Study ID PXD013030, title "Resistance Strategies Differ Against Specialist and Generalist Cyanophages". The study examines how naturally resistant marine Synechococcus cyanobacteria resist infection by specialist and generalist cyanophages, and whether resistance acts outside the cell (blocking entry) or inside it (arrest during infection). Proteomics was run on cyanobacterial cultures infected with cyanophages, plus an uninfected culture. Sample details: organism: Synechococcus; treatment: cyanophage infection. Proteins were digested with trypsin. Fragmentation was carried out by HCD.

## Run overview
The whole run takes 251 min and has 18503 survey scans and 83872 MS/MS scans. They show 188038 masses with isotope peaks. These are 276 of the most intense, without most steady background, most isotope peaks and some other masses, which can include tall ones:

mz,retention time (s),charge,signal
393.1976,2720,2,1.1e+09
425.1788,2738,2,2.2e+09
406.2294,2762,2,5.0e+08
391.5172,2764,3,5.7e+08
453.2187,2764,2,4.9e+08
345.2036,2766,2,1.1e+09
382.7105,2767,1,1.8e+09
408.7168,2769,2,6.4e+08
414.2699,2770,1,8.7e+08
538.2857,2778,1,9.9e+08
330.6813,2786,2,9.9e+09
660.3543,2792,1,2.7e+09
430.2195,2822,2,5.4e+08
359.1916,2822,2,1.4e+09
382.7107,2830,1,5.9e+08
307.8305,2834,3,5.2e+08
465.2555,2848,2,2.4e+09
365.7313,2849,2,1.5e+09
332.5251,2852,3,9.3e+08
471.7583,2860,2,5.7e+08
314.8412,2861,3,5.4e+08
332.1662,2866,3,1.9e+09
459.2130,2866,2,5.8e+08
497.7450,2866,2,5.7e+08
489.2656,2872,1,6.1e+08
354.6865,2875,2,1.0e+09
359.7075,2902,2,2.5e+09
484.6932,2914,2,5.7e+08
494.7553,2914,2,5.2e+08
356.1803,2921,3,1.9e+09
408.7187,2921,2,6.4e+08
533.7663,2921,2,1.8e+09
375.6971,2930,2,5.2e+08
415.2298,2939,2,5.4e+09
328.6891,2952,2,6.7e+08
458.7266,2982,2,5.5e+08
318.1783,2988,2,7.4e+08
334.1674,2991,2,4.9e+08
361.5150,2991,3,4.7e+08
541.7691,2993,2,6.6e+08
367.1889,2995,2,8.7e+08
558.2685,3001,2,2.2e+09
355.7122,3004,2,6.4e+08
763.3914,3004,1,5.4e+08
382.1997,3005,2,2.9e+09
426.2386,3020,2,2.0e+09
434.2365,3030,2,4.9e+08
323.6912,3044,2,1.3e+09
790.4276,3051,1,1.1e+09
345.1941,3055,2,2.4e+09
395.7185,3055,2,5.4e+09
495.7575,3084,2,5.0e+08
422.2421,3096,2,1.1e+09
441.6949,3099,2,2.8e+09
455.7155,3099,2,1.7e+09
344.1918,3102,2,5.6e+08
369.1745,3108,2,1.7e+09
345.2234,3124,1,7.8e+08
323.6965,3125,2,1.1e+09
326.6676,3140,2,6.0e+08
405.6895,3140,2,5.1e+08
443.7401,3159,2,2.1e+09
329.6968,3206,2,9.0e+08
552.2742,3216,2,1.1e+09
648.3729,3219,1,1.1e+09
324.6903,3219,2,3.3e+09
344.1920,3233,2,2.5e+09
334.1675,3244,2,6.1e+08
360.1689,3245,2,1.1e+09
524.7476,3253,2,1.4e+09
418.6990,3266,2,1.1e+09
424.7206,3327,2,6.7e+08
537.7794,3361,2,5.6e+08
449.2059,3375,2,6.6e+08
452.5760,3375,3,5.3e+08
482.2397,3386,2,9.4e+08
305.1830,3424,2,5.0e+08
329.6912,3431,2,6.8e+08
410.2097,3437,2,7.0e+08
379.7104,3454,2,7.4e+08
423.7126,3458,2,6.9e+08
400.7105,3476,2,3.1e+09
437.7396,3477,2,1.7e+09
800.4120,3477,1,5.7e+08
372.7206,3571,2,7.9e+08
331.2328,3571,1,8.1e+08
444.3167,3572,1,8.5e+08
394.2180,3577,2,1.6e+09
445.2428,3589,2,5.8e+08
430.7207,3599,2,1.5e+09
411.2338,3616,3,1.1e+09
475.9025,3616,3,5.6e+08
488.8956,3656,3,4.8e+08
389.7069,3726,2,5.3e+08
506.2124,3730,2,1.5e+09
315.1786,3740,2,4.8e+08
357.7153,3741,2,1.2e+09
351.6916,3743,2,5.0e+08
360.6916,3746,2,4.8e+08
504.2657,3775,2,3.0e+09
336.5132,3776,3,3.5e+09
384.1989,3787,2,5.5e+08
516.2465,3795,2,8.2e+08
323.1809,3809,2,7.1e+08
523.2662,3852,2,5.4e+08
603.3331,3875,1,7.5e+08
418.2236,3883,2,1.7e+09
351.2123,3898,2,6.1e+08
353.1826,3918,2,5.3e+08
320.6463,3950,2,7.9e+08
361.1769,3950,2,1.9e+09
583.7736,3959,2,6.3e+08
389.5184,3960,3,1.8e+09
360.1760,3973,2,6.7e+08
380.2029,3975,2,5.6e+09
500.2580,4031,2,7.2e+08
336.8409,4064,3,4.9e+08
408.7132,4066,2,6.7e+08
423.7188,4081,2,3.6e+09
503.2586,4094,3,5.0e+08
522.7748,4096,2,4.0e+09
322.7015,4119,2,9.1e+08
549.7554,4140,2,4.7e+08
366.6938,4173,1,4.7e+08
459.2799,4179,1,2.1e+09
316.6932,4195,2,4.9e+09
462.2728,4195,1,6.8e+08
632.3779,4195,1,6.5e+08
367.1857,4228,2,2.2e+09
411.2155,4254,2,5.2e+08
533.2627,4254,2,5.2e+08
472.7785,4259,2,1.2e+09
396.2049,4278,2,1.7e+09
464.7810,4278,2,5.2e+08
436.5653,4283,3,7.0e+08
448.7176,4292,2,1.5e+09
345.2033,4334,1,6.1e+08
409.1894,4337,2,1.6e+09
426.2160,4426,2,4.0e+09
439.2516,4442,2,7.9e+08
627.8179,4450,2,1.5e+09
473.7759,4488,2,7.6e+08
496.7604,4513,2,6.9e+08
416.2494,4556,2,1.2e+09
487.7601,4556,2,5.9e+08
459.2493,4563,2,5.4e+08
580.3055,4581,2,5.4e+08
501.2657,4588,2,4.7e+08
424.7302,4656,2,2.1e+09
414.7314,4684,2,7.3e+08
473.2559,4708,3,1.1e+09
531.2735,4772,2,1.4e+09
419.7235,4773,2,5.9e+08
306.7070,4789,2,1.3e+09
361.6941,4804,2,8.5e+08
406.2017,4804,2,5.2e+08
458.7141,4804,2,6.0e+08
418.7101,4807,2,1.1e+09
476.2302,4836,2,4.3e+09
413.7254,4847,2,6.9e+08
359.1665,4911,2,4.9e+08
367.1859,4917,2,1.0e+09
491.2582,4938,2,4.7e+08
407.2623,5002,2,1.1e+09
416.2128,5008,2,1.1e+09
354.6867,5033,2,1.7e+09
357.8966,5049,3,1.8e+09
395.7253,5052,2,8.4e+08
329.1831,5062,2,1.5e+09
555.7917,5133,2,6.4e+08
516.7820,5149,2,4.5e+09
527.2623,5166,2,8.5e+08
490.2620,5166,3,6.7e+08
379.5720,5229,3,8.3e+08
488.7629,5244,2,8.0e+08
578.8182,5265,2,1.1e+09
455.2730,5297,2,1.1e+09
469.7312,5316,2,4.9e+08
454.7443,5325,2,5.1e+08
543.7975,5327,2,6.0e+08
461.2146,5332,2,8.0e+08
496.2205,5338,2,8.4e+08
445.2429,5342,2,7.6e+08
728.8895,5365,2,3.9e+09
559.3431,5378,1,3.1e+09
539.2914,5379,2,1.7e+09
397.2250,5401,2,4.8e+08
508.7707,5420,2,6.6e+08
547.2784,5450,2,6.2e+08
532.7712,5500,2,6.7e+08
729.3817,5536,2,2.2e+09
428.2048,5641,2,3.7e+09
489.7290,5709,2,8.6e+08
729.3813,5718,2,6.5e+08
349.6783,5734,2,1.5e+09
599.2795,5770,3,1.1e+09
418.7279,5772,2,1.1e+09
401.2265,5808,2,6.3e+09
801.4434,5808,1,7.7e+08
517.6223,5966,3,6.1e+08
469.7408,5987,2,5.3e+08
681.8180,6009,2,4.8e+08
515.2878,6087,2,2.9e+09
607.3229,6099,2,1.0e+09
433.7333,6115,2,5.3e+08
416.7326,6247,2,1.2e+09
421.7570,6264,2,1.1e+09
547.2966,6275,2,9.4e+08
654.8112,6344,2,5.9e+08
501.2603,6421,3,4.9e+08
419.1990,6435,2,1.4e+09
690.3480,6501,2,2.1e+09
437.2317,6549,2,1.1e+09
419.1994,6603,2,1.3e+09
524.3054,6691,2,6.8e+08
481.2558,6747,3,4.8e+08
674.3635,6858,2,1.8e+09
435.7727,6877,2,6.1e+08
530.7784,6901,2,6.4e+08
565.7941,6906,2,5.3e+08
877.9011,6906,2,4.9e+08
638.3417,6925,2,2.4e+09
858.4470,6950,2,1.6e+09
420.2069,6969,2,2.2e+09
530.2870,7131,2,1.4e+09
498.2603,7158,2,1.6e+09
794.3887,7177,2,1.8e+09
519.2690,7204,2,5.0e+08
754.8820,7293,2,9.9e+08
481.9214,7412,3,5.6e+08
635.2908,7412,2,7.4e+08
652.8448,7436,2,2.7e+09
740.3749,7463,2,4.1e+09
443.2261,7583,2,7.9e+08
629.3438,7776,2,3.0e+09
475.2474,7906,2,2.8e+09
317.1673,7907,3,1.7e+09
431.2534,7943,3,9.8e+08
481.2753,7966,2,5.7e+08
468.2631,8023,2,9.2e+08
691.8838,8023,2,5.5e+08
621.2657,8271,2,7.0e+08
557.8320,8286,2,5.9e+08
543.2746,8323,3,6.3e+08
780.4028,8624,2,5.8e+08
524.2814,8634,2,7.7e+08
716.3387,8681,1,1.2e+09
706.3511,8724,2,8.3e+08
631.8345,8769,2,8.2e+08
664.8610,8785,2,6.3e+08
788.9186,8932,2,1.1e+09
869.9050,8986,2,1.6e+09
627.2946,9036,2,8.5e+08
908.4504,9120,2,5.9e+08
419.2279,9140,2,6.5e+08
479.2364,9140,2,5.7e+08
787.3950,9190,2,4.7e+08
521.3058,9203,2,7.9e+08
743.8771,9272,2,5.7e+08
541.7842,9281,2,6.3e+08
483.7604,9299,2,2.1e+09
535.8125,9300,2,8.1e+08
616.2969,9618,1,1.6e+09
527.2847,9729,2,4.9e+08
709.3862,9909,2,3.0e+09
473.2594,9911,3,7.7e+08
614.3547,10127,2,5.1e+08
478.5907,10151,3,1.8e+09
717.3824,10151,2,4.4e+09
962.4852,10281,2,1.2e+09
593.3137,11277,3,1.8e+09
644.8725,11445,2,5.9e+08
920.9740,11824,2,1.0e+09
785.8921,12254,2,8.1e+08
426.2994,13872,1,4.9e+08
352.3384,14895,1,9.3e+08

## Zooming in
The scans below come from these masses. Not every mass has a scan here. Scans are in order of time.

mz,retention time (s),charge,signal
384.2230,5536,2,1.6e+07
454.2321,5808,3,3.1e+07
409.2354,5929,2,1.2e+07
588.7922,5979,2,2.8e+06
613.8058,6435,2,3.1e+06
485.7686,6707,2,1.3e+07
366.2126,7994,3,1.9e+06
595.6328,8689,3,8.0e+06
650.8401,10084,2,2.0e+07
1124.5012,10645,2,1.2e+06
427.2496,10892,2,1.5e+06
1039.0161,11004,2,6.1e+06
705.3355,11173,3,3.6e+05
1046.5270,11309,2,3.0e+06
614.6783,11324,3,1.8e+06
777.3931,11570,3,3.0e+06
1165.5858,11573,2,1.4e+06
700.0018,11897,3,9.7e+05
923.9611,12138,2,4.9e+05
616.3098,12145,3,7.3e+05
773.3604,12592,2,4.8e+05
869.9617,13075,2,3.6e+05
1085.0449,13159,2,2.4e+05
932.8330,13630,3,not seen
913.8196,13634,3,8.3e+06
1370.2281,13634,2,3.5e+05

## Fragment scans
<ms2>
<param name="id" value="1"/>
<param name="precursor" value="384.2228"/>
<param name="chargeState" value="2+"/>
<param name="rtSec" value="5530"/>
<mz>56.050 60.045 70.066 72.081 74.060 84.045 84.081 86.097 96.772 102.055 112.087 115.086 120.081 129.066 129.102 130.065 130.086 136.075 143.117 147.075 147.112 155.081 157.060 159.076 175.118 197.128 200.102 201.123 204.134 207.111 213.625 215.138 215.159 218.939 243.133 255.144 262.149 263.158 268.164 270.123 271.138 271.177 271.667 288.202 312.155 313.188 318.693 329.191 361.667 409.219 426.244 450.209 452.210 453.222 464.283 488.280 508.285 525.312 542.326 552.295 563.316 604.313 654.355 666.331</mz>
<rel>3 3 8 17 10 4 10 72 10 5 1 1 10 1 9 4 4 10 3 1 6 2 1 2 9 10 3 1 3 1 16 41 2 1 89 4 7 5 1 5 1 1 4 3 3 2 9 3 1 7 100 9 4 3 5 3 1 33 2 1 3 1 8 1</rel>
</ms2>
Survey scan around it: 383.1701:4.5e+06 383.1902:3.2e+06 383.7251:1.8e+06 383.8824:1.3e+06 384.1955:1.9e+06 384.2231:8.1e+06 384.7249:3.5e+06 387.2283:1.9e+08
Likeliest peptide: LEVPGPR
How sure: 0.99
Assigned peaks: immonium P = 70.066, immonium V = 72.081, immonium E-H2O = 84.045, immonium L/I = 86.097, immonium E = 102.055, immonium R-NH3 = 112.087, PG internal = 155.081, y(1) = 175.118, VP internal = 197.128, y(4)^2 = 213.625, a(2) = 215.138, b(2) = 243.133, y(2)-NH3 = 255.144, y(5)^2 = 263.158, y(3) = 329.191, y(4)-NH3 = 409.219, y(4) = 426.244, y(5)-NH3 = 508.285, y(5) = 525.312, y(6) = 654.355

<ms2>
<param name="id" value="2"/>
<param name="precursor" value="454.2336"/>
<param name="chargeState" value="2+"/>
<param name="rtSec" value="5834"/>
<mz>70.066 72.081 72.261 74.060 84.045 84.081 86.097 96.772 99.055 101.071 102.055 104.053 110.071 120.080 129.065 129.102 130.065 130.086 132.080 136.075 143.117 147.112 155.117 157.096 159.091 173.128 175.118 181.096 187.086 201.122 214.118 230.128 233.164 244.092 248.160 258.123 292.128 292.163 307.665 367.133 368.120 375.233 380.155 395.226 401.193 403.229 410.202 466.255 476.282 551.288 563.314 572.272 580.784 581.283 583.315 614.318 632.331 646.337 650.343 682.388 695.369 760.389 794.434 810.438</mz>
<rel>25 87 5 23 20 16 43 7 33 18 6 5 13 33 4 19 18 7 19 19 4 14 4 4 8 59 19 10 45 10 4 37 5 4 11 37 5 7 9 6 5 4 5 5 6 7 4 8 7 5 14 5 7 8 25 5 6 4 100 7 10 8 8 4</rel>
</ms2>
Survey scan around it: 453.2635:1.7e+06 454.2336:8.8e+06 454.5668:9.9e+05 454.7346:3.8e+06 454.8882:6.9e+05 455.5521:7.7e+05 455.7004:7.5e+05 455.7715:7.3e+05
Likeliest peptide: AWSSTLSR
How sure: 0.99
Assigned peaks: immonium T = 74.060, immonium L/I = 86.097, immonium W = 159.091, y(1) = 175.118, a(2) = 230.128, b(2) = 258.123, y(3) = 375.233, y(7)-NH3^2 = 410.202, y(4) = 476.282, y(5) = 563.314, y(6)-H2O = 632.331, y(6) = 650.343

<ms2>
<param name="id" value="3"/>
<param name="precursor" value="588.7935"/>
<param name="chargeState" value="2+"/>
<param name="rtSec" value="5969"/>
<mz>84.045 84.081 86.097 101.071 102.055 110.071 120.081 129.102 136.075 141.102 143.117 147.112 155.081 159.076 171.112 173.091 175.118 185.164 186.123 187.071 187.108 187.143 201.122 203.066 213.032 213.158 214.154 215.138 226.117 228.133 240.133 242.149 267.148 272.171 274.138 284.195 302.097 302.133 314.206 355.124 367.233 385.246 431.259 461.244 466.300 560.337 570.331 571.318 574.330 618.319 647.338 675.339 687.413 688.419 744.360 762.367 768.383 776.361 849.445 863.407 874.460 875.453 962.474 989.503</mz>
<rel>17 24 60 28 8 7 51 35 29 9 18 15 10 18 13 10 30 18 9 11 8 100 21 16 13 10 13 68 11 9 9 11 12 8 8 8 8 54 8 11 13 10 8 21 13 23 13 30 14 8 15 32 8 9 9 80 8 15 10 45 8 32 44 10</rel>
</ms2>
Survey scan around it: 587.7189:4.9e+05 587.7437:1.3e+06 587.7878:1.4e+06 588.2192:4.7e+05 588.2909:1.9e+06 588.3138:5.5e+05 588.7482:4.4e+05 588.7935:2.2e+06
Likeliest peptide: SDVISGSELNR
How sure: 0.99
Assigned peaks: immonium E-H2O = 84.045, immonium L/I = 86.097, immonium E = 102.055, y(1) = 175.118, b(2) = 203.066, a(3) = 274.138, b(3) = 302.133, y(5) = 618.319, y(6) = 675.339, y(7)-H2O = 744.360, y(7) = 762.367, y(8) = 875.453

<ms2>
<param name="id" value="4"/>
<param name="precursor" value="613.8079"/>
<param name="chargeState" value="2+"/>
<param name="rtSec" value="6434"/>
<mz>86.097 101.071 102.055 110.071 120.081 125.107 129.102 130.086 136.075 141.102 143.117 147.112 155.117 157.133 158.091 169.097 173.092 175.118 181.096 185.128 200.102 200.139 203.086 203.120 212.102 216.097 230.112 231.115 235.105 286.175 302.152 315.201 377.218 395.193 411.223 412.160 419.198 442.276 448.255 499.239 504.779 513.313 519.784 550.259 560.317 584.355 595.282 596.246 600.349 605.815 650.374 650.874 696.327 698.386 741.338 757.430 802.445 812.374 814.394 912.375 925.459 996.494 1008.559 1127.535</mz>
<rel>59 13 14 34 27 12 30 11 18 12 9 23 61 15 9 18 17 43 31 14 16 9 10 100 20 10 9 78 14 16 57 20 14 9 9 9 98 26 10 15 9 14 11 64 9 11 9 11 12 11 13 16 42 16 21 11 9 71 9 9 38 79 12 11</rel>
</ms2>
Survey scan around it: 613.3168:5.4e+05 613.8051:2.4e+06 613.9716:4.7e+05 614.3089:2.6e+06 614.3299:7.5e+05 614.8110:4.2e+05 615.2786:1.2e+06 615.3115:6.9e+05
Likeliest peptide: VMALAQSDTYK
How sure: 0.99
Assigned peaks: immonium L/I = 86.097, immonium Q = 101.071, y(1)-H2O = 129.102, y(1)-NH3 = 130.086, immonium Y = 136.075, y(1) = 147.112, a(2) = 203.120, b(2) = 231.115, b(3) = 302.152, y(3) = 411.223, y(6) = 741.338, y(7) = 812.374, y(8) = 925.459, y(9) = 996.494, y(10) = 1127.535

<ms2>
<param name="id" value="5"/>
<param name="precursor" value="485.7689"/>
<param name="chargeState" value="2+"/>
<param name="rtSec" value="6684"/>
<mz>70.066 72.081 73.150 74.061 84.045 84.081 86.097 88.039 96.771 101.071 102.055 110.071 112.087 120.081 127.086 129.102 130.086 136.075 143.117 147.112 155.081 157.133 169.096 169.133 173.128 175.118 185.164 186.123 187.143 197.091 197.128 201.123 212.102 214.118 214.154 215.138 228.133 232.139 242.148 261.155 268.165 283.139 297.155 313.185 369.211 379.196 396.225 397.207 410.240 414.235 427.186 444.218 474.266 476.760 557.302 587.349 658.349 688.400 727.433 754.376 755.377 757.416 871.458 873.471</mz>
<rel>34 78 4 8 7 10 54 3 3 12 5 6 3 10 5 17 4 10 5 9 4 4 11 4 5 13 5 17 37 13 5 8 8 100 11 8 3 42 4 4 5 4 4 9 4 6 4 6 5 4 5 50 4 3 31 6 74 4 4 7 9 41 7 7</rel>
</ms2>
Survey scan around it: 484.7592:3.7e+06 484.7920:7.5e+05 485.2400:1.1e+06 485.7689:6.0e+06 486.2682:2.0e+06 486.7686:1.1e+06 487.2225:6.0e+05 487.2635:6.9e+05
Likeliest peptide: VNVTLPDGR
How sure: 0.99
Assigned peaks: immonium P = 70.066, immonium V = 72.081, immonium T = 74.061, immonium L/I = 86.097, immonium D = 88.039, immonium R-NH3 = 112.087, VT-CO internal = 173.128, y(1) = 175.118, a(2) = 186.123, TL-CO internal = 187.143, b(2)-NH3 = 197.091, TL-H2O internal = 197.128, VT internal = 201.123, b(2) = 214.118, TL internal = 215.138, y(2) = 232.139, b(3) = 313.185, b(4)-H2O = 396.225, b(4)-NH3 = 397.207, b(4) = 414.235, y(4) = 444.218, prec-H2O^2 = 476.760, y(5) = 557.302, y(6) = 658.349, y(7) = 757.416, y(8) = 871.458

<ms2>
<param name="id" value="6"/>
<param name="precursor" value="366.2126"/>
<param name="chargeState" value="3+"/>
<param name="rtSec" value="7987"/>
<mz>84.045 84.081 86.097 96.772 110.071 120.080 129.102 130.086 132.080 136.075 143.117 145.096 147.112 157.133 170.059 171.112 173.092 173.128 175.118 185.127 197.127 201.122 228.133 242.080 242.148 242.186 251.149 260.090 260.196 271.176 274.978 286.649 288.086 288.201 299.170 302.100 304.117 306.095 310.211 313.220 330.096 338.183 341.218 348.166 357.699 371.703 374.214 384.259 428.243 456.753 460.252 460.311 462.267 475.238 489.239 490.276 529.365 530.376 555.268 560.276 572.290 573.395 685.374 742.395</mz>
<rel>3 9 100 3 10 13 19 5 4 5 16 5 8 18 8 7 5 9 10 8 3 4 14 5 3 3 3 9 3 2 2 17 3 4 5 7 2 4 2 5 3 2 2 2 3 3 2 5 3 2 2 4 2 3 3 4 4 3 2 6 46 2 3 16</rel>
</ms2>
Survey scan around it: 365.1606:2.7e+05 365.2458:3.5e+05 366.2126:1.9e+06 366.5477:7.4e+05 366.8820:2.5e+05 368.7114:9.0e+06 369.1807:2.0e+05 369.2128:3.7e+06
Likeliest peptide: LAGLGLPHYR
How sure: 0.99
Assigned peaks: immonium L/I = 86.097, immonium H = 110.071, immonium Y = 136.075, GL-CO internal = 143.117, a(2) = 157.133, GL internal = 171.112, y(1) = 175.118, b(2) = 185.127, GLG internal = 228.133, b(3) = 242.148, y(4)^2 = 286.649, AGLG internal = 299.170, y(2) = 338.183, GLGL internal = 341.218, y(6)^2 = 371.703, y(7)^2 = 428.243, y(8)^2 = 456.753, y(3) = 475.238, y(4)-NH3 = 555.268, y(4) = 572.290, y(5) = 685.374, y(6) = 742.395

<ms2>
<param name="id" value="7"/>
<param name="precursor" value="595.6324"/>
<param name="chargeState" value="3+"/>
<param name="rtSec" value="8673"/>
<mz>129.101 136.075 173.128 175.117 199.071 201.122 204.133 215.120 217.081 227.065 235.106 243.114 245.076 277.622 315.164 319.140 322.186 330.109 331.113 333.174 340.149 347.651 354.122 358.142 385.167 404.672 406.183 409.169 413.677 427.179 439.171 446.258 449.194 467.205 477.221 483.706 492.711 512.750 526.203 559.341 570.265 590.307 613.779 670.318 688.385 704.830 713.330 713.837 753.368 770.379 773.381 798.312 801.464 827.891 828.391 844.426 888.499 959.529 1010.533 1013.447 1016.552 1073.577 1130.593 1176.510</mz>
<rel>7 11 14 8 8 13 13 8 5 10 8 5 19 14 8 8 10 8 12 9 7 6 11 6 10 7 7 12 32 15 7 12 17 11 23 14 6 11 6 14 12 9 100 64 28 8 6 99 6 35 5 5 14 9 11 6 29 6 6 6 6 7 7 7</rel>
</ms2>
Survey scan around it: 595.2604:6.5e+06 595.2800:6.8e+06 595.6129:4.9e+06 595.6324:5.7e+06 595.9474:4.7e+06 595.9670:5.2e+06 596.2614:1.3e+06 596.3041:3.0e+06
Likeliest peptide: M[Oxidation]S[Dehydrated]HISTGGGASLELLEGK
How sure: 0.60
Alternative assignments: M[Oxidation]SHIS[Dehydrated]TGGGASLELLEGK [0.15]; M[Oxidation]SHIST[Dehydrated]GGGASLELLEGK [0.10]
The site of the modification is ambiguous.
Assigned peaks for the leading candidate: y(1)-H2O = 129.101, IS-CO internal = 173.128, IS internal = 201.122, y(2) = 204.133, y(4)-NH3^2 = 215.120, b(5)^2 = 277.622, y(3)-H2O = 315.164, b(6)-H2O^2 = 319.140, y(3) = 333.174, b(7)-H2O^2 = 347.651, b(3) = 354.122, b(8)^2 = 385.167, b(9)-H2O^2 = 404.672, b(9)^2 = 413.677, y(4) = 446.258, b(10)^2 = 449.194, b(4) = 467.205, b(11)-H2O^2 = 483.706, b(11)^2 = 492.711, y(5) = 559.341, b(13)^2 = 613.779, b(14)^2 = 670.318, y(6) = 688.385, y(7) = 801.464, y(8) = 888.499, y(9) = 959.529, y(10) = 1016.552, y(11) = 1073.577, y(12) = 1130.593

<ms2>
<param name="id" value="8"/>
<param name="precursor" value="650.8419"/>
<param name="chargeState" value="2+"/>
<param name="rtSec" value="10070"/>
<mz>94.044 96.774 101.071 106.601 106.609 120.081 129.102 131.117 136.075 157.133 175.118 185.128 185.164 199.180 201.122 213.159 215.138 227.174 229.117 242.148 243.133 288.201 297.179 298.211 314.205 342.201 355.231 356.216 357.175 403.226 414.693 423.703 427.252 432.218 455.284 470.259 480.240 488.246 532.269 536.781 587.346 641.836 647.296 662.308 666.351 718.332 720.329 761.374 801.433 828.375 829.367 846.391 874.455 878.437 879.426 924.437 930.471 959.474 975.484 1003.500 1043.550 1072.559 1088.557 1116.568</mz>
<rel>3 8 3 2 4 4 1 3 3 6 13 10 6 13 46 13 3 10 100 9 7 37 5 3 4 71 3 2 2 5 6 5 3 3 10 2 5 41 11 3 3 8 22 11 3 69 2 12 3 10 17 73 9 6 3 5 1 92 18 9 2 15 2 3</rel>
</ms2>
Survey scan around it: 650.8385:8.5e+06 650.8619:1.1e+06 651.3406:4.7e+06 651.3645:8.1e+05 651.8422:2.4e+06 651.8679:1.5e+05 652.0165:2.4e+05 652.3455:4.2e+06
Likeliest peptide: DLILQADEDLR
How sure: 0.99
Assigned peaks: immonium Q = 101.071, y(1) = 175.118, LI-CO internal = 199.180, a(2) = 201.122, LI internal = 227.174, b(2) = 229.117, LQ internal = 242.148, y(2) = 288.201, a(3) = 314.205, b(3) = 342.201, ILQ internal = 355.231, y(3) = 403.226, y(7)-H2O^2 = 414.693, y(7)^2 = 423.703, b(4) = 455.284, y(8)^2 = 480.240, y(4) = 532.269, y(9)^2 = 536.781, prec-H2O^2 = 641.836, y(5) = 647.296, y(6) = 718.332, y(7)-H2O = 828.375, y(7)-NH3 = 829.367, y(7) = 846.391, y(8) = 959.474, y(9) = 1072.559

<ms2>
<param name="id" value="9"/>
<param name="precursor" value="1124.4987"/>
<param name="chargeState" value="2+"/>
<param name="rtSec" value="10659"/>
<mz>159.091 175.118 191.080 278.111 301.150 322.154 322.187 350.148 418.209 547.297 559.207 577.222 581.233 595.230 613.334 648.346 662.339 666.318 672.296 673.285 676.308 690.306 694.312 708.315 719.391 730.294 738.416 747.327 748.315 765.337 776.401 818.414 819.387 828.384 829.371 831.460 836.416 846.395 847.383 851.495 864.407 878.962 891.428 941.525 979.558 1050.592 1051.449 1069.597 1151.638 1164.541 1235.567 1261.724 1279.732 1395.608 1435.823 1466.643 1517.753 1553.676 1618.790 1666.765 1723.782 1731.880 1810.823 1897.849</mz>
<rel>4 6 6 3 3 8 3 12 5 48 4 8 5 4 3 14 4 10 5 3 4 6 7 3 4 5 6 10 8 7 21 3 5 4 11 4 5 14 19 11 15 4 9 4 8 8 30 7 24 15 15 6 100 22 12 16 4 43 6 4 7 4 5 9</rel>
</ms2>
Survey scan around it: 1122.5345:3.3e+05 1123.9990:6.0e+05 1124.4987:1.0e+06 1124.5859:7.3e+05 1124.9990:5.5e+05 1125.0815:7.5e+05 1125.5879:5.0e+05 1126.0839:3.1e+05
Likeliest peptide: YWSSGISAC[Carbamidomethyl]AIC[Carbamidomethyl]DGATPQFR as its M+1 isotope
How sure: 0.99
Assigned peaks: immonium W = 159.091, y(1) = 175.118, a(2) = 322.154, y(2) = 322.187, b(2) = 350.148, y(4) = 547.297, b(5) = 581.233, y(5) = 648.346, a(6) = 666.318, b(6)-H2O = 676.308, b(6) = 694.312, y(7) = 776.401, y(8) = 891.428, y(9) = 1051.449, y(10) = 1164.541, y(12) = 1395.608, y(13) = 1466.643, y(14) = 1553.676, y(15) = 1666.765, y(16) = 1723.782, y(17) = 1810.823, y(18) = 1897.849

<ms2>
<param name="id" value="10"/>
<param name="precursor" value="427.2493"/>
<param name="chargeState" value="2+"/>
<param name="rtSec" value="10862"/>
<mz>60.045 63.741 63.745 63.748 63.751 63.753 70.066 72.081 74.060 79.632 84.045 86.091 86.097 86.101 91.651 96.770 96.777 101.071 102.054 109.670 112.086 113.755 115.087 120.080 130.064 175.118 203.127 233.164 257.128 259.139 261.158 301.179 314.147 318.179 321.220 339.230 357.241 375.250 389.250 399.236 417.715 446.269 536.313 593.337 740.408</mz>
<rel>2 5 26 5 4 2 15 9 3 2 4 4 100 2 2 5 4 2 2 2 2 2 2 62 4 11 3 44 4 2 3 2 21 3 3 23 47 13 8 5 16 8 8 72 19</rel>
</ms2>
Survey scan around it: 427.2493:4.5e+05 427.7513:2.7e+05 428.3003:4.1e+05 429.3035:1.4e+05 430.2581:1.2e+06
Likeliest peptide: LFGFLTR
How sure: 0.95
Assigned peaks: immonium T = 74.060, immonium L/I = 86.097, immonium R-NH3 = 112.086, immonium F = 120.080, y(1) = 175.118, a(2) = 233.164, y(2)-NH3 = 259.139, b(2) = 261.158, b(3) = 318.179, y(3) = 389.250, y(4) = 536.313, y(5) = 593.337, y(6) = 740.408

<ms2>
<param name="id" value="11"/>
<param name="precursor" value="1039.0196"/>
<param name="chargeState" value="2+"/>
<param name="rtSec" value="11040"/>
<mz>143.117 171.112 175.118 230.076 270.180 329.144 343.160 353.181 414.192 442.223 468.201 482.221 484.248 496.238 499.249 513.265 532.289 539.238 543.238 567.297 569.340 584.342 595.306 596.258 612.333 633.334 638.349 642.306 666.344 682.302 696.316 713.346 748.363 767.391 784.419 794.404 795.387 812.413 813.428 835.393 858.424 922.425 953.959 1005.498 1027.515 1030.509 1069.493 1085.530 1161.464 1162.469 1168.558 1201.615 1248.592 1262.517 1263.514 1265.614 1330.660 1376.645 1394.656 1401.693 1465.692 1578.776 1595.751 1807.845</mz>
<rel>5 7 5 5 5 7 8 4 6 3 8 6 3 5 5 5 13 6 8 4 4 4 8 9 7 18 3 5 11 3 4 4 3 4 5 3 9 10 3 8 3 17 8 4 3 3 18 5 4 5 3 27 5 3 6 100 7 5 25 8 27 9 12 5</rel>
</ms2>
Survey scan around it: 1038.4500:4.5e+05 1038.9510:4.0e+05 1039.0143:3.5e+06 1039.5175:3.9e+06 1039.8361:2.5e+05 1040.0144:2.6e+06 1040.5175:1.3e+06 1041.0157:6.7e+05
Likeliest peptide: GIVN[Deamidated]NLAEPVFSSDTPM[Oxidation]IR
How sure: 0.70
Alternative assignments: GIVNN[Deamidated]LAEPVFSSDTPM[Oxidation]IR [0.25]
The site of the modification is ambiguous.
Assigned peaks for the leading candidate: a(2) = 143.117, b(2) = 171.112, y(1) = 175.118, N[Deamidated]N internal = 230.076, b(3) = 270.180, VN[Deamidated]N internal = 329.144, N[Deamidated]NL internal = 343.160, b(5)-NH3 = 482.221, b(5) = 499.249, y(4) = 532.289, y(5)-CH4SO = 569.340, b(6)-NH3 = 595.306, b(6) = 612.333, y(5) = 633.334, b(7)-NH3 = 666.344, y(6) = 748.363, a(8) = 784.419, b(8)-H2O = 794.404, b(8)-NH3 = 795.387, b(8) = 812.413, y(7) = 835.393, y(8)-CH4SO = 858.424, y(8) = 922.425, y(17)^2 = 953.959, y(9)-CH4SO = 1005.498, y(9) = 1069.493, y(10) = 1168.558, y(11)-CH4SO = 1201.615, y(11)-NH3 = 1248.592, y(11) = 1265.614, y(12)-CH4SO = 1330.660, y(12)-H2O = 1376.645, y(12) = 1394.656, y(13)-CH4SO = 1401.693, y(13) = 1465.692, y(14) = 1578.776, y(16) = 1807.845

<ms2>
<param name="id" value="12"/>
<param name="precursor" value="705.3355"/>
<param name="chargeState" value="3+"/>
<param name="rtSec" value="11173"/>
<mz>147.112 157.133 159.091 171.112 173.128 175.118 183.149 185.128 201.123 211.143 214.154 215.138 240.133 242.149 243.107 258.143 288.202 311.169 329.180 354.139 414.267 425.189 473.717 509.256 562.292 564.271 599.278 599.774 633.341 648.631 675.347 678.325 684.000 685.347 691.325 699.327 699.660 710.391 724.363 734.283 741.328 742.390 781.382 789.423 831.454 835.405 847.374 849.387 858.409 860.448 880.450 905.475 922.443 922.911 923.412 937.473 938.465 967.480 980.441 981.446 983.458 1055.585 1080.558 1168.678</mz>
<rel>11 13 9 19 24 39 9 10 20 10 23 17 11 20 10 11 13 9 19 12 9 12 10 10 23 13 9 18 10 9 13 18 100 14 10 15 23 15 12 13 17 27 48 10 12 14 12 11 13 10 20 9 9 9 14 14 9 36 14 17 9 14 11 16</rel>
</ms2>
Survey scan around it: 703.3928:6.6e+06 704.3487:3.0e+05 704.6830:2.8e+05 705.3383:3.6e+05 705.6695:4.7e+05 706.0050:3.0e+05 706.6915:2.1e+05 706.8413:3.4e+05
Likeliest peptide: GIVNNLAEPVFSSDTPM[Oxidation]IR, carrying a calcium ion in place of two protons (+37.947 Da) at an undetermined site
How sure: 0.35
Assigned peaks: b(2) = 171.112, y(1) = 175.118, y(2) = 288.202, y(5) = 633.341, y(17)^3 = 648.631, prec-CH4SO^3 = 684.000, prec-H2O^3 = 699.327, prec-NH3^3 = 699.660, y(7) = 835.405, b(8) = 849.387, y(8) = 922.443, y(16)^2 = 922.911, y(16)^2 isotope = 923.412

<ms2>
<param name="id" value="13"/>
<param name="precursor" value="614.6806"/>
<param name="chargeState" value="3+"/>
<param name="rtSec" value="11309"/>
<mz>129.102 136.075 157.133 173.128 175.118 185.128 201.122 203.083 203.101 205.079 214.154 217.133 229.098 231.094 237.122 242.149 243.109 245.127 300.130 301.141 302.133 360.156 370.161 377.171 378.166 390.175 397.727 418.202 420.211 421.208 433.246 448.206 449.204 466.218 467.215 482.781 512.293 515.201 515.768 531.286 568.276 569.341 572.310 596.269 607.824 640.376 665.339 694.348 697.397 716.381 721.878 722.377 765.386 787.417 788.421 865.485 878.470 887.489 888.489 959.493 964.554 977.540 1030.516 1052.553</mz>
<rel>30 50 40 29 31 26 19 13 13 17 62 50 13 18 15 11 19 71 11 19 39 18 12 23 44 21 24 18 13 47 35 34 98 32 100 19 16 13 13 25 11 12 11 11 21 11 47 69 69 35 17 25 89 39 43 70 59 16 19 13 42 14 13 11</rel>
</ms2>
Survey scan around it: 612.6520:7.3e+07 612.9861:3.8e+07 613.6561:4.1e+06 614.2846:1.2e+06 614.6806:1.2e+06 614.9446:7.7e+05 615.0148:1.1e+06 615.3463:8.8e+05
Likeliest peptide: RIEAVAGPAVLAYLNER
How sure: 0.99
Assigned peaks: immonium Y = 136.075, y(1) = 175.118, AVA internal = 242.149, b(8)^2 = 397.727, y(3) = 418.202, b(9)^2 = 433.246, b(10)^2 = 482.781, y(4) = 531.286, b(5) = 569.341, b(6) = 640.376, y(5) = 694.348, b(7) = 697.397, y(6) = 765.386, b(9) = 865.485, y(7) = 878.470, b(10) = 964.554, y(8) = 977.540

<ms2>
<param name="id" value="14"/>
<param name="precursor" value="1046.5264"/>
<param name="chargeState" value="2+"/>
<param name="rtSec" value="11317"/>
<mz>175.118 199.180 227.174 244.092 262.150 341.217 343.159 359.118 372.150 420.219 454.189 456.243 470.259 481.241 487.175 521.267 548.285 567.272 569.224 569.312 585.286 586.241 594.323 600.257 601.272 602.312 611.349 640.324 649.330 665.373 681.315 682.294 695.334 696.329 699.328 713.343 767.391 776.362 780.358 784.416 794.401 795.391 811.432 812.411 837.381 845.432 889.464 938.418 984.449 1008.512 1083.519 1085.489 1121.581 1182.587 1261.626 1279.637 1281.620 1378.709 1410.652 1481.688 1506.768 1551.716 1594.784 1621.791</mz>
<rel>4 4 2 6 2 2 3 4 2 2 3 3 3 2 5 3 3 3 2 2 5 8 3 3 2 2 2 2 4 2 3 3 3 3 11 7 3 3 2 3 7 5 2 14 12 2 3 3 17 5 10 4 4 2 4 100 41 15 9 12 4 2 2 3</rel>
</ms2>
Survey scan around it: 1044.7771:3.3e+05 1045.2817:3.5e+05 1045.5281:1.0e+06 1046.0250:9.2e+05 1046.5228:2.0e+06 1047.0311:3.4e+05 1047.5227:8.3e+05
Likeliest peptide: GIVNNLAEPVFSSDTP[Oxidation]M[Oxidation]IR
How sure: 0.75
Assigned peaks: y(1) = 175.118, b(5)-NH3 = 481.241, y(4) = 548.285, b(6)-NH3 = 594.323, b(6) = 611.349, y(5) = 649.330, b(8)-NH3 = 794.401, b(8) = 811.432, y(8) = 938.418, y(9) = 1085.489, y(11) = 1281.620, y(12) = 1410.652, y(13) = 1481.688, y(14) = 1594.784

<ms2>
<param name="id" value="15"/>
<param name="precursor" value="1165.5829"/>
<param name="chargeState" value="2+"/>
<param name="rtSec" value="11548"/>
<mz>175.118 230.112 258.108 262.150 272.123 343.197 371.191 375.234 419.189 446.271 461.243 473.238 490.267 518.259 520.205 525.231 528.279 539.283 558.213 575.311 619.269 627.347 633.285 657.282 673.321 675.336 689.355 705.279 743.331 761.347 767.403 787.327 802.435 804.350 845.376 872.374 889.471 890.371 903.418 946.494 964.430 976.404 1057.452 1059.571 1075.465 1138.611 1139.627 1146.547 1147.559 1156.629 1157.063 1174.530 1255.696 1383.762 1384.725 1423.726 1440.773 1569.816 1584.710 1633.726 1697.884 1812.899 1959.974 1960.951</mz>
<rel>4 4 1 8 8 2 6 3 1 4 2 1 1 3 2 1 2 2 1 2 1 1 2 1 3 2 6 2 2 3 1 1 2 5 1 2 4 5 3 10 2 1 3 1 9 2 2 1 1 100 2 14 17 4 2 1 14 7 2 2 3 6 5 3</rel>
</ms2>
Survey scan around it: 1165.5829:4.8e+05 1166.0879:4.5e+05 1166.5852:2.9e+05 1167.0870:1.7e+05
Likeliest peptide: GDVVFDQEGQVPLGSINEAISR
How sure: 0.99
Assigned peaks: y(1) = 175.118, QE-CO internal = 230.112, QE internal = 258.108, y(2) = 262.150, b(3) = 272.123, a(4) = 343.197, b(4) = 371.191, y(3) = 375.234, y(4) = 446.271, a(5) = 490.267, b(5) = 518.259, FDQE internal = 520.205, y(5) = 575.311, b(6) = 633.285, y(6) = 689.355, b(7)-H2O = 743.331, b(7) = 761.347, y(7) = 802.435, b(8)-H2O = 872.374, y(8) = 889.471, y(9) = 946.494, b(10)-H2O = 1057.452, y(10) = 1059.571, b(10) = 1075.465, y(11)-H2O = 1138.611, y(11) = 1156.629, prec-NH3^2 = 1157.063, b(11) = 1174.530, y(12) = 1255.696, y(13) = 1383.762, y(14) = 1440.773, y(15) = 1569.816, y(16) = 1697.884, y(17) = 1812.899, y(18) = 1959.974

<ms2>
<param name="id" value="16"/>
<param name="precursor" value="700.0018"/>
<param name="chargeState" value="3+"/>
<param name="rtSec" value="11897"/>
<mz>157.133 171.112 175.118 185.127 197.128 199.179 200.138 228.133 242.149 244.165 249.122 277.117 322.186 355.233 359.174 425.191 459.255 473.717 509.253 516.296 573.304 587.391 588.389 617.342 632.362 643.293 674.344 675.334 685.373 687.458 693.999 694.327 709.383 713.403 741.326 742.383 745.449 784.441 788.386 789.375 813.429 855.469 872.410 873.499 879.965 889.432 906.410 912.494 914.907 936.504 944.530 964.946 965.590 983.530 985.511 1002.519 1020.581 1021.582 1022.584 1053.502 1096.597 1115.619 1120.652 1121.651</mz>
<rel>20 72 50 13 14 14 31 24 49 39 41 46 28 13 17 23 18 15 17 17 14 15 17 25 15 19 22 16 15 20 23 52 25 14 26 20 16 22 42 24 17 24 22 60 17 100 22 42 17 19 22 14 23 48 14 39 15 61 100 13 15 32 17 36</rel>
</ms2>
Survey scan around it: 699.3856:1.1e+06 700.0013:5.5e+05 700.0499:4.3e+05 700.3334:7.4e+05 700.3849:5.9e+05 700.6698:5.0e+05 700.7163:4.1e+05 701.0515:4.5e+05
Likeliest peptide: GIVNNLAEPVFSSDTPMIR with a calcium ion in place of two protons (+37.947 Da); the site is not settled
How sure: 0.40
Assigned peaks: b(2) = 171.112, y(1) = 175.118, y(4) = 516.296, y(5) = 617.342, prec-H2O^3 = 693.999, prec-NH3^3 = 694.327, y(16)^2 = 914.907, y(9) = 1053.502

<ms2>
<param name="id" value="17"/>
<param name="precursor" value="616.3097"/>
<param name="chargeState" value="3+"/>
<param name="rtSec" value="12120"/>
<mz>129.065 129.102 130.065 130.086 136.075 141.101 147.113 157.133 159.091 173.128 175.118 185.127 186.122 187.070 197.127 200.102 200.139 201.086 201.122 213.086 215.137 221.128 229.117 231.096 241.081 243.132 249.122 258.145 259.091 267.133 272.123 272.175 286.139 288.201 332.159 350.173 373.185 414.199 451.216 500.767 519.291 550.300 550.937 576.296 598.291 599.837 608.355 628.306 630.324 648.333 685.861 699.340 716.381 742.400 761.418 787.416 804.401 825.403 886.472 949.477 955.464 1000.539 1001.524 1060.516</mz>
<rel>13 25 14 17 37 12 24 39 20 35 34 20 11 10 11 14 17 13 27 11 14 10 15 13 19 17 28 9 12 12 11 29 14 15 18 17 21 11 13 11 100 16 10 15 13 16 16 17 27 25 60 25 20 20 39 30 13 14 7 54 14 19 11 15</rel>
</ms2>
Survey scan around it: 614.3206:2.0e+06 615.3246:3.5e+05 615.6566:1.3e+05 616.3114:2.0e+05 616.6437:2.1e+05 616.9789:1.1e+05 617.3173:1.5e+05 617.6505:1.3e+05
Likeliest peptide: WIAEQAAQGMLEPFQK
How sure: 0.99
Assigned peaks: y(1)-H2O = 129.102, y(1)-NH3 = 130.086, y(1) = 147.113, immonium W = 159.091, y(2)-NH3 = 258.145, a(2) = 272.175, PFQ internal = 373.185, y(4) = 519.291, b(5) = 628.306, y(5)-H2O = 630.324, y(5) = 648.333, b(6) = 699.340, y(6) = 761.418, y(8) = 949.477, b(9) = 955.464, y(9)-NH3 = 1060.516

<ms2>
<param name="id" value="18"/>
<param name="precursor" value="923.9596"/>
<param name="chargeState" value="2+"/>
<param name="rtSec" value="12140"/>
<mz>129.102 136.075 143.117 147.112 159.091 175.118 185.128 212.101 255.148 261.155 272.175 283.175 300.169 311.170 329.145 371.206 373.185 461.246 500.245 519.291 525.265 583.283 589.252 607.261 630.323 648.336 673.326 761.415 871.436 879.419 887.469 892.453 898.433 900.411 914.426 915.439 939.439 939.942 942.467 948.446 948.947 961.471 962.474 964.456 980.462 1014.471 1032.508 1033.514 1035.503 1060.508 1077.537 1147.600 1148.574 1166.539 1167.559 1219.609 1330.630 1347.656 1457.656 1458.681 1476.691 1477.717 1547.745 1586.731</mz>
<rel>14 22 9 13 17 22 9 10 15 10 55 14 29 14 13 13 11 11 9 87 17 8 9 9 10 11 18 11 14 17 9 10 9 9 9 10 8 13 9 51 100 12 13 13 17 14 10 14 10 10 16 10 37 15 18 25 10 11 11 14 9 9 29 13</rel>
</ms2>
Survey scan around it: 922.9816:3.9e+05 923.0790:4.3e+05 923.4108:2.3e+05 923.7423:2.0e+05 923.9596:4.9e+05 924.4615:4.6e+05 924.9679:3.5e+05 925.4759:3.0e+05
The same neutral mass as scan 17, at another charge and at about the same time. Shared peaks include that scan's y(1), y(4), y(5) and y(6).
Likeliest peptide: WIAEQAAQGMLEPFQK
How sure: 0.99
Assigned peaks: y(1)-H2O = 129.102, y(1) = 147.112, immonium W = 159.091, IA internal = 185.128, a(2) = 272.175, b(2) = 300.169, AEQ internal = 329.145, b(3) = 371.206, PFQ internal = 373.185, b(4) = 500.245, y(4) = 519.291, y(5)-H2O = 630.323, y(5) = 648.336, y(6) = 761.415, y(7) = 892.453, b(8) = 898.433, prec-NH3^2 = 915.439, y(9)-NH3 = 1060.508, y(9) = 1077.537, y(10) = 1148.574, y(11) = 1219.609, y(12)-NH3 = 1330.630, y(12) = 1347.656, y(13)-H2O = 1458.681, y(13) = 1476.691, y(14) = 1547.745

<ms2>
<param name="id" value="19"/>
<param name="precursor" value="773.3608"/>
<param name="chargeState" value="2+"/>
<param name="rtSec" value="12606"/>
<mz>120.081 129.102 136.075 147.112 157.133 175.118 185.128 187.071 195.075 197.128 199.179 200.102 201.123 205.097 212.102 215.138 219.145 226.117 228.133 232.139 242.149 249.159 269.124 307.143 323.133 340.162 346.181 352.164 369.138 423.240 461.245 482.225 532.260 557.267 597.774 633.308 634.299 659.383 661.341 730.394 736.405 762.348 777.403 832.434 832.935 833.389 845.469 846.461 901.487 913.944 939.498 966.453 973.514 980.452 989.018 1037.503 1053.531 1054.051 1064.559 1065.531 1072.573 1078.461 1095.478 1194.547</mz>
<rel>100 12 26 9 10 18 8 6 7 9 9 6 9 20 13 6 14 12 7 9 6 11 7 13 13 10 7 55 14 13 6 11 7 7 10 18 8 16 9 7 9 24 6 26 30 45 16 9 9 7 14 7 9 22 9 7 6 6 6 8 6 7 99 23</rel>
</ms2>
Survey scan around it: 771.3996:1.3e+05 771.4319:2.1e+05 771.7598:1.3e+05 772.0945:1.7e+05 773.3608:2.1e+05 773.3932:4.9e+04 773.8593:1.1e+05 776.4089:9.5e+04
Likeliest peptide: FGFVN[Deamidated]FAETWNGR
How sure: 0.99
Assigned peaks: immonium F = 120.081, y(1) = 175.118, b(2) = 205.097, y(2) = 232.139, y(3) = 346.181, b(3) = 352.164, y(4) = 532.260, y(10)^2 = 597.774, y(5) = 633.308, y(6) = 762.348, y(7) = 833.389, y(8) = 980.452, y(9)-NH3 = 1078.461, y(9) = 1095.478, y(10) = 1194.547

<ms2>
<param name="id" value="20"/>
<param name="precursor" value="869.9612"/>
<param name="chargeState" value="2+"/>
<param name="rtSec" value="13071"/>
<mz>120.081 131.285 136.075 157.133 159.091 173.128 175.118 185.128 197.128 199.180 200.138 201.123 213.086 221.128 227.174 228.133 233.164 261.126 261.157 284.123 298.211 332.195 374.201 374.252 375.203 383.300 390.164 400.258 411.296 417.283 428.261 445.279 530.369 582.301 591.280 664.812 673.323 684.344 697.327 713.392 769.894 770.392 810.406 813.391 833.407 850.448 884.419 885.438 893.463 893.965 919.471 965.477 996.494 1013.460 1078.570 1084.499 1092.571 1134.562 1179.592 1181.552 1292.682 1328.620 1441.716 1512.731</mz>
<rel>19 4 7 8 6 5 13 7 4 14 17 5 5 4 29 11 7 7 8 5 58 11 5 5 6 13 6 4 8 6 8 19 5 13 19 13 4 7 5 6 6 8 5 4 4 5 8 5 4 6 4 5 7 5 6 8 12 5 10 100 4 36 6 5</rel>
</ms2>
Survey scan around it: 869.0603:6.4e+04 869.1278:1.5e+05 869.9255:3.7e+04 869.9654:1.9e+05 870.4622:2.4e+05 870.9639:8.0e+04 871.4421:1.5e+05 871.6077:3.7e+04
Likeliest peptide: ILAIFPAEAEFYAQR
How sure: 0.99
Assigned peaks: immonium F = 120.081, immonium Y = 136.075, LA-CO internal = 157.133, y(1) = 175.118, LA internal = 185.128, a(2) = 199.180, b(2) = 227.174, IF-CO internal = 233.164, IF internal = 261.157, b(3) = 298.211, AIF internal = 332.195, a(4) = 383.300, b(4) = 411.296, LAIF internal = 445.279, y(10)^2 = 591.280, y(11)^2 = 664.812, y(5) = 684.344, y(6) = 813.391, y(7) = 884.419, y(8) = 1013.460, y(9) = 1084.499, y(10) = 1181.552, y(11) = 1328.620, y(12) = 1441.716, y(13) = 1512.731

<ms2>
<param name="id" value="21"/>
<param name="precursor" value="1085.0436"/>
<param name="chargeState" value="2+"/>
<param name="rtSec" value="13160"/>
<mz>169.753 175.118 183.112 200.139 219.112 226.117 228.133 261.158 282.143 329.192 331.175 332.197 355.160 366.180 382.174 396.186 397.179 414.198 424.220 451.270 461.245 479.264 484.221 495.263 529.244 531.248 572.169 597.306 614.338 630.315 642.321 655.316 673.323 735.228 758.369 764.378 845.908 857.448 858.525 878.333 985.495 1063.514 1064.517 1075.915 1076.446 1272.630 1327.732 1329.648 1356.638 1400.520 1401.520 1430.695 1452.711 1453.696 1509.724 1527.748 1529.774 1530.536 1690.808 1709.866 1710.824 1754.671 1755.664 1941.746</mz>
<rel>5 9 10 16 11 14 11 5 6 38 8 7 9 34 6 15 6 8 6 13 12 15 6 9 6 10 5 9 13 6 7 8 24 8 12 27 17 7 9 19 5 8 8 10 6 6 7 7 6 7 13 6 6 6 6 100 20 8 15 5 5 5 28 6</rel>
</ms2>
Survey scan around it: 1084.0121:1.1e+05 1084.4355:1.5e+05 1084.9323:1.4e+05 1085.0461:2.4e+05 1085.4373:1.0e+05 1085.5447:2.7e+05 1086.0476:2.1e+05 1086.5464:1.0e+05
Likeliest peptide: FAFLYPTGWTQVQVSN[Deamidated]GPR
How sure: 0.99
Assigned peaks: y(1) = 175.118, QV-CO internal = 200.139, b(2) = 219.112, QV internal = 228.133, FL internal = 261.158, y(3) = 329.192, AFL internal = 332.197, b(3) = 366.180, FLY internal = 424.220, a(4) = 451.270, b(4) = 479.264, y(5) = 531.248, y(6) = 630.315, b(5) = 642.321, y(7) = 758.369, y(14)^2 = 764.378, y(15)^2 = 845.908, y(8) = 857.448, y(9) = 985.495, y(11) = 1272.630, y(12) = 1329.648, y(13) = 1430.695, y(14)-H2O = 1509.724, y(14) = 1527.748, y(15) = 1690.808

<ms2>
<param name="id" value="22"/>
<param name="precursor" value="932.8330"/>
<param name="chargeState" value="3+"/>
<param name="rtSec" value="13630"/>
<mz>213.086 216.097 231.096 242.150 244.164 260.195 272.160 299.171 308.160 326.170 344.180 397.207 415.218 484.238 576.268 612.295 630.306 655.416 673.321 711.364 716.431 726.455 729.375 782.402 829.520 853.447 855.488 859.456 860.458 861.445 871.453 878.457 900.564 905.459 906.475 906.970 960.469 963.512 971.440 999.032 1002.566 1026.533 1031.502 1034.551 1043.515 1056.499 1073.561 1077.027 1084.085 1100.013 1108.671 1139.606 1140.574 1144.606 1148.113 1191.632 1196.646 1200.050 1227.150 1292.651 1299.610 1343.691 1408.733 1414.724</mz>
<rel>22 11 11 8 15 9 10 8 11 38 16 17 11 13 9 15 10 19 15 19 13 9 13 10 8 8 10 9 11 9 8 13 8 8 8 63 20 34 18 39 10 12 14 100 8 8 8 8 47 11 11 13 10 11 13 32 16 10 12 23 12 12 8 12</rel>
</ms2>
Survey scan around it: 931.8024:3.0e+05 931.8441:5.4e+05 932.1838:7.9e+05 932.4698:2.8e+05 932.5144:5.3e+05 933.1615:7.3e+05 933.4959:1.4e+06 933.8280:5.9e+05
Likeliest peptide: ETLASQVAALGNVQAFH[Carbamidomethyl]FEAPLNALK
How sure: 0.90
Assigned peaks: b(2)-H2O = 213.086, SQ internal = 216.097, b(2) = 231.096, VAA internal = 242.150, y(2) = 260.195, LAS internal = 272.160, QVA internal = 299.171, b(3)-H2O = 326.170, b(3) = 344.180, b(4)-H2O = 397.207, b(4) = 415.218, b(5)-H2O = 484.238, b(6)-H2O = 612.295, b(6) = 630.306, y(6) = 655.416, b(7)-H2O = 711.364, y(7) = 726.455, b(7) = 729.375, b(8)-H2O = 782.402, b(9)-H2O = 853.447, y(8) = 855.488, b(9) = 871.453, y(15)^2 = 878.457, y(16)^2 = 906.970, y(17)^2 = 963.512, y(18)^2 = 999.032, y(9) = 1002.566, y(19)^2 = 1034.551, y(20)^2 = 1084.085, y(21)-NH3^2 = 1139.606, y(21)^2 = 1148.113, y(22)^2 = 1191.632, y(10) = 1196.646, y(23)^2 = 1227.150, y(11) = 1343.691, y(12) = 1414.724

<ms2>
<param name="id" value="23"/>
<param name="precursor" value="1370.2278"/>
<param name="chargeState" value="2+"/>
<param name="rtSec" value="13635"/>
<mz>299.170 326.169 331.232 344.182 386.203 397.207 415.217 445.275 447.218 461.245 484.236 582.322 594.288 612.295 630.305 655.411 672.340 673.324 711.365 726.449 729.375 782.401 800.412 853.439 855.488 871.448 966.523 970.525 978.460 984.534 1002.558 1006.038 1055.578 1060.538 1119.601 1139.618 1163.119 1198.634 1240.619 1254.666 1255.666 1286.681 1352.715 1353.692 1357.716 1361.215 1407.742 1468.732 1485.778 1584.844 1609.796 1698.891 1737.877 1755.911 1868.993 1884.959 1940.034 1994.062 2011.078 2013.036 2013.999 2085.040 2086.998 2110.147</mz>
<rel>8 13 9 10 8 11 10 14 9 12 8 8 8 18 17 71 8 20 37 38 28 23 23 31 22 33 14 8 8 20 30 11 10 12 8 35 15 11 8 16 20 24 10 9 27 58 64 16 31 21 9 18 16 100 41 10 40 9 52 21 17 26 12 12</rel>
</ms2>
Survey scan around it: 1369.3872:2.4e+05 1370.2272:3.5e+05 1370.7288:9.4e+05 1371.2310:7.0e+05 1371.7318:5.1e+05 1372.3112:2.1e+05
Relative to scan 22, this peptide measures about 57.04 Da lighter. The peaks in common include scan 22's b(4), b(6), b(7), b(9), y(6), y(7), y(8) and y(9). Moved by the same mass, divided by the ion's charge: scan 22's y(10) to 1139.618, y(11) to 1286.681, y(12) to 1357.716, y(18)^2 to 970.525, y(19)^2 to 1006.038.
Likeliest peptide: ETLASQVAALGNVQAFHFEAPLNALK
How sure: 0.99
Assigned peaks: QVA internal = 299.170, b(3)-H2O = 326.169, y(3) = 331.232, b(3) = 344.182, ASQV internal = 386.203, b(4)-H2O = 397.207, b(4) = 415.217, y(4) = 445.275, b(5)-H2O = 484.236, b(6)-H2O = 612.295, b(6) = 630.305, y(6) = 655.411, b(7)-H2O = 711.365, y(7) = 726.449, b(7) = 729.375, b(8)-H2O = 782.401, b(8) = 800.412, b(9)-H2O = 853.439, y(8) = 855.488, b(9) = 871.448, b(10)-H2O = 966.523, y(18)^2 = 970.525, b(10) = 984.534, y(9) = 1002.558, y(19)^2 = 1006.038, y(20)^2 = 1055.578, y(21)^2 = 1119.601, y(10) = 1139.618, y(22)^2 = 1163.119, y(23)^2 = 1198.634, b(24)^2 = 1240.619, b(13) = 1254.666, b(13) isotope = 1255.666, y(11) = 1286.681, y(12) = 1357.716, prec-H2O^2 = 1361.215, y(13) = 1485.778, y(14) = 1584.844, y(15) = 1698.891, b(17) = 1737.877, y(16) = 1755.911, y(17) = 1868.993, b(18) = 1884.959, y(18) = 1940.034, y(19)-NH3 = 1994.062, y(19) = 2011.078, b(19) = 2013.999, b(20) = 2085.040, y(20) = 2110.147

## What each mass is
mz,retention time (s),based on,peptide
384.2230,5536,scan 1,LEVPGPR
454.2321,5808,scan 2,AWSSTLSR
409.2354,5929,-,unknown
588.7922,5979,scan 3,SDVISGSELNR
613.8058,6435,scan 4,VMALAQSDTYK
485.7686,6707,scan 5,VNVTLPDGR
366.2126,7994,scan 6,LAGLGLPHYR
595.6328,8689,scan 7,M[Oxidation]S[Dehydrated]HISTGGGASLELLEGK (site uncertain)
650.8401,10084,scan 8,DLILQADEDLR
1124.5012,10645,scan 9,YWSSGISAC[Carbamidomethyl]AIC[Carbamidomethyl]DGATPQFR as its M+1 isotope
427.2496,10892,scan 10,LFGFLTR
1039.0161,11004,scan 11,GIVN[Deamidated]NLAEPVFSSDTPM[Oxidation]IR (site uncertain)
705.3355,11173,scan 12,"GIVNNLAEPVFSSDTPM[Oxidation]IR and a calcium ion in place of two protons (+37.947 Da), position not fixed by the fragments (only a guess)"
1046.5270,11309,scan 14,GIVNNLAEPVFSSDTP[Oxidation]M[Oxidation]IR (uncertain)
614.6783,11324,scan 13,RIEAVAGPAVLAYLNER
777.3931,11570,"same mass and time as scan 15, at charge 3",GDVVFDQEGQVPLGSINEAISR
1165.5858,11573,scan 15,GDVVFDQEGQVPLGSINEAISR
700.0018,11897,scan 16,"GIVNNLAEPVFSSDTPMIR, carrying a calcium ion in place of two protons (+37.947 Da) at an undetermined site (only a guess)"
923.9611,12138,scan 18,WIAEQAAQGMLEPFQK
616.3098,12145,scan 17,WIAEQAAQGMLEPFQK
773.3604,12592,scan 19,FGFVN[Deamidated]FAETWNGR
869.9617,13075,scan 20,ILAIFPAEAEFYAQR
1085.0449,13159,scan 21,FAFLYPTGWTQVQVSN[Deamidated]GPR
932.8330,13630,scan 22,ETLASQVAALGNVQAFH[Carbamidomethyl]FEAPLNALK
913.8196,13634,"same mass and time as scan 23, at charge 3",ETLASQVAALGNVQAFHFEAPLNALK
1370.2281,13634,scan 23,ETLASQVAALGNVQAFHFEAPLNALK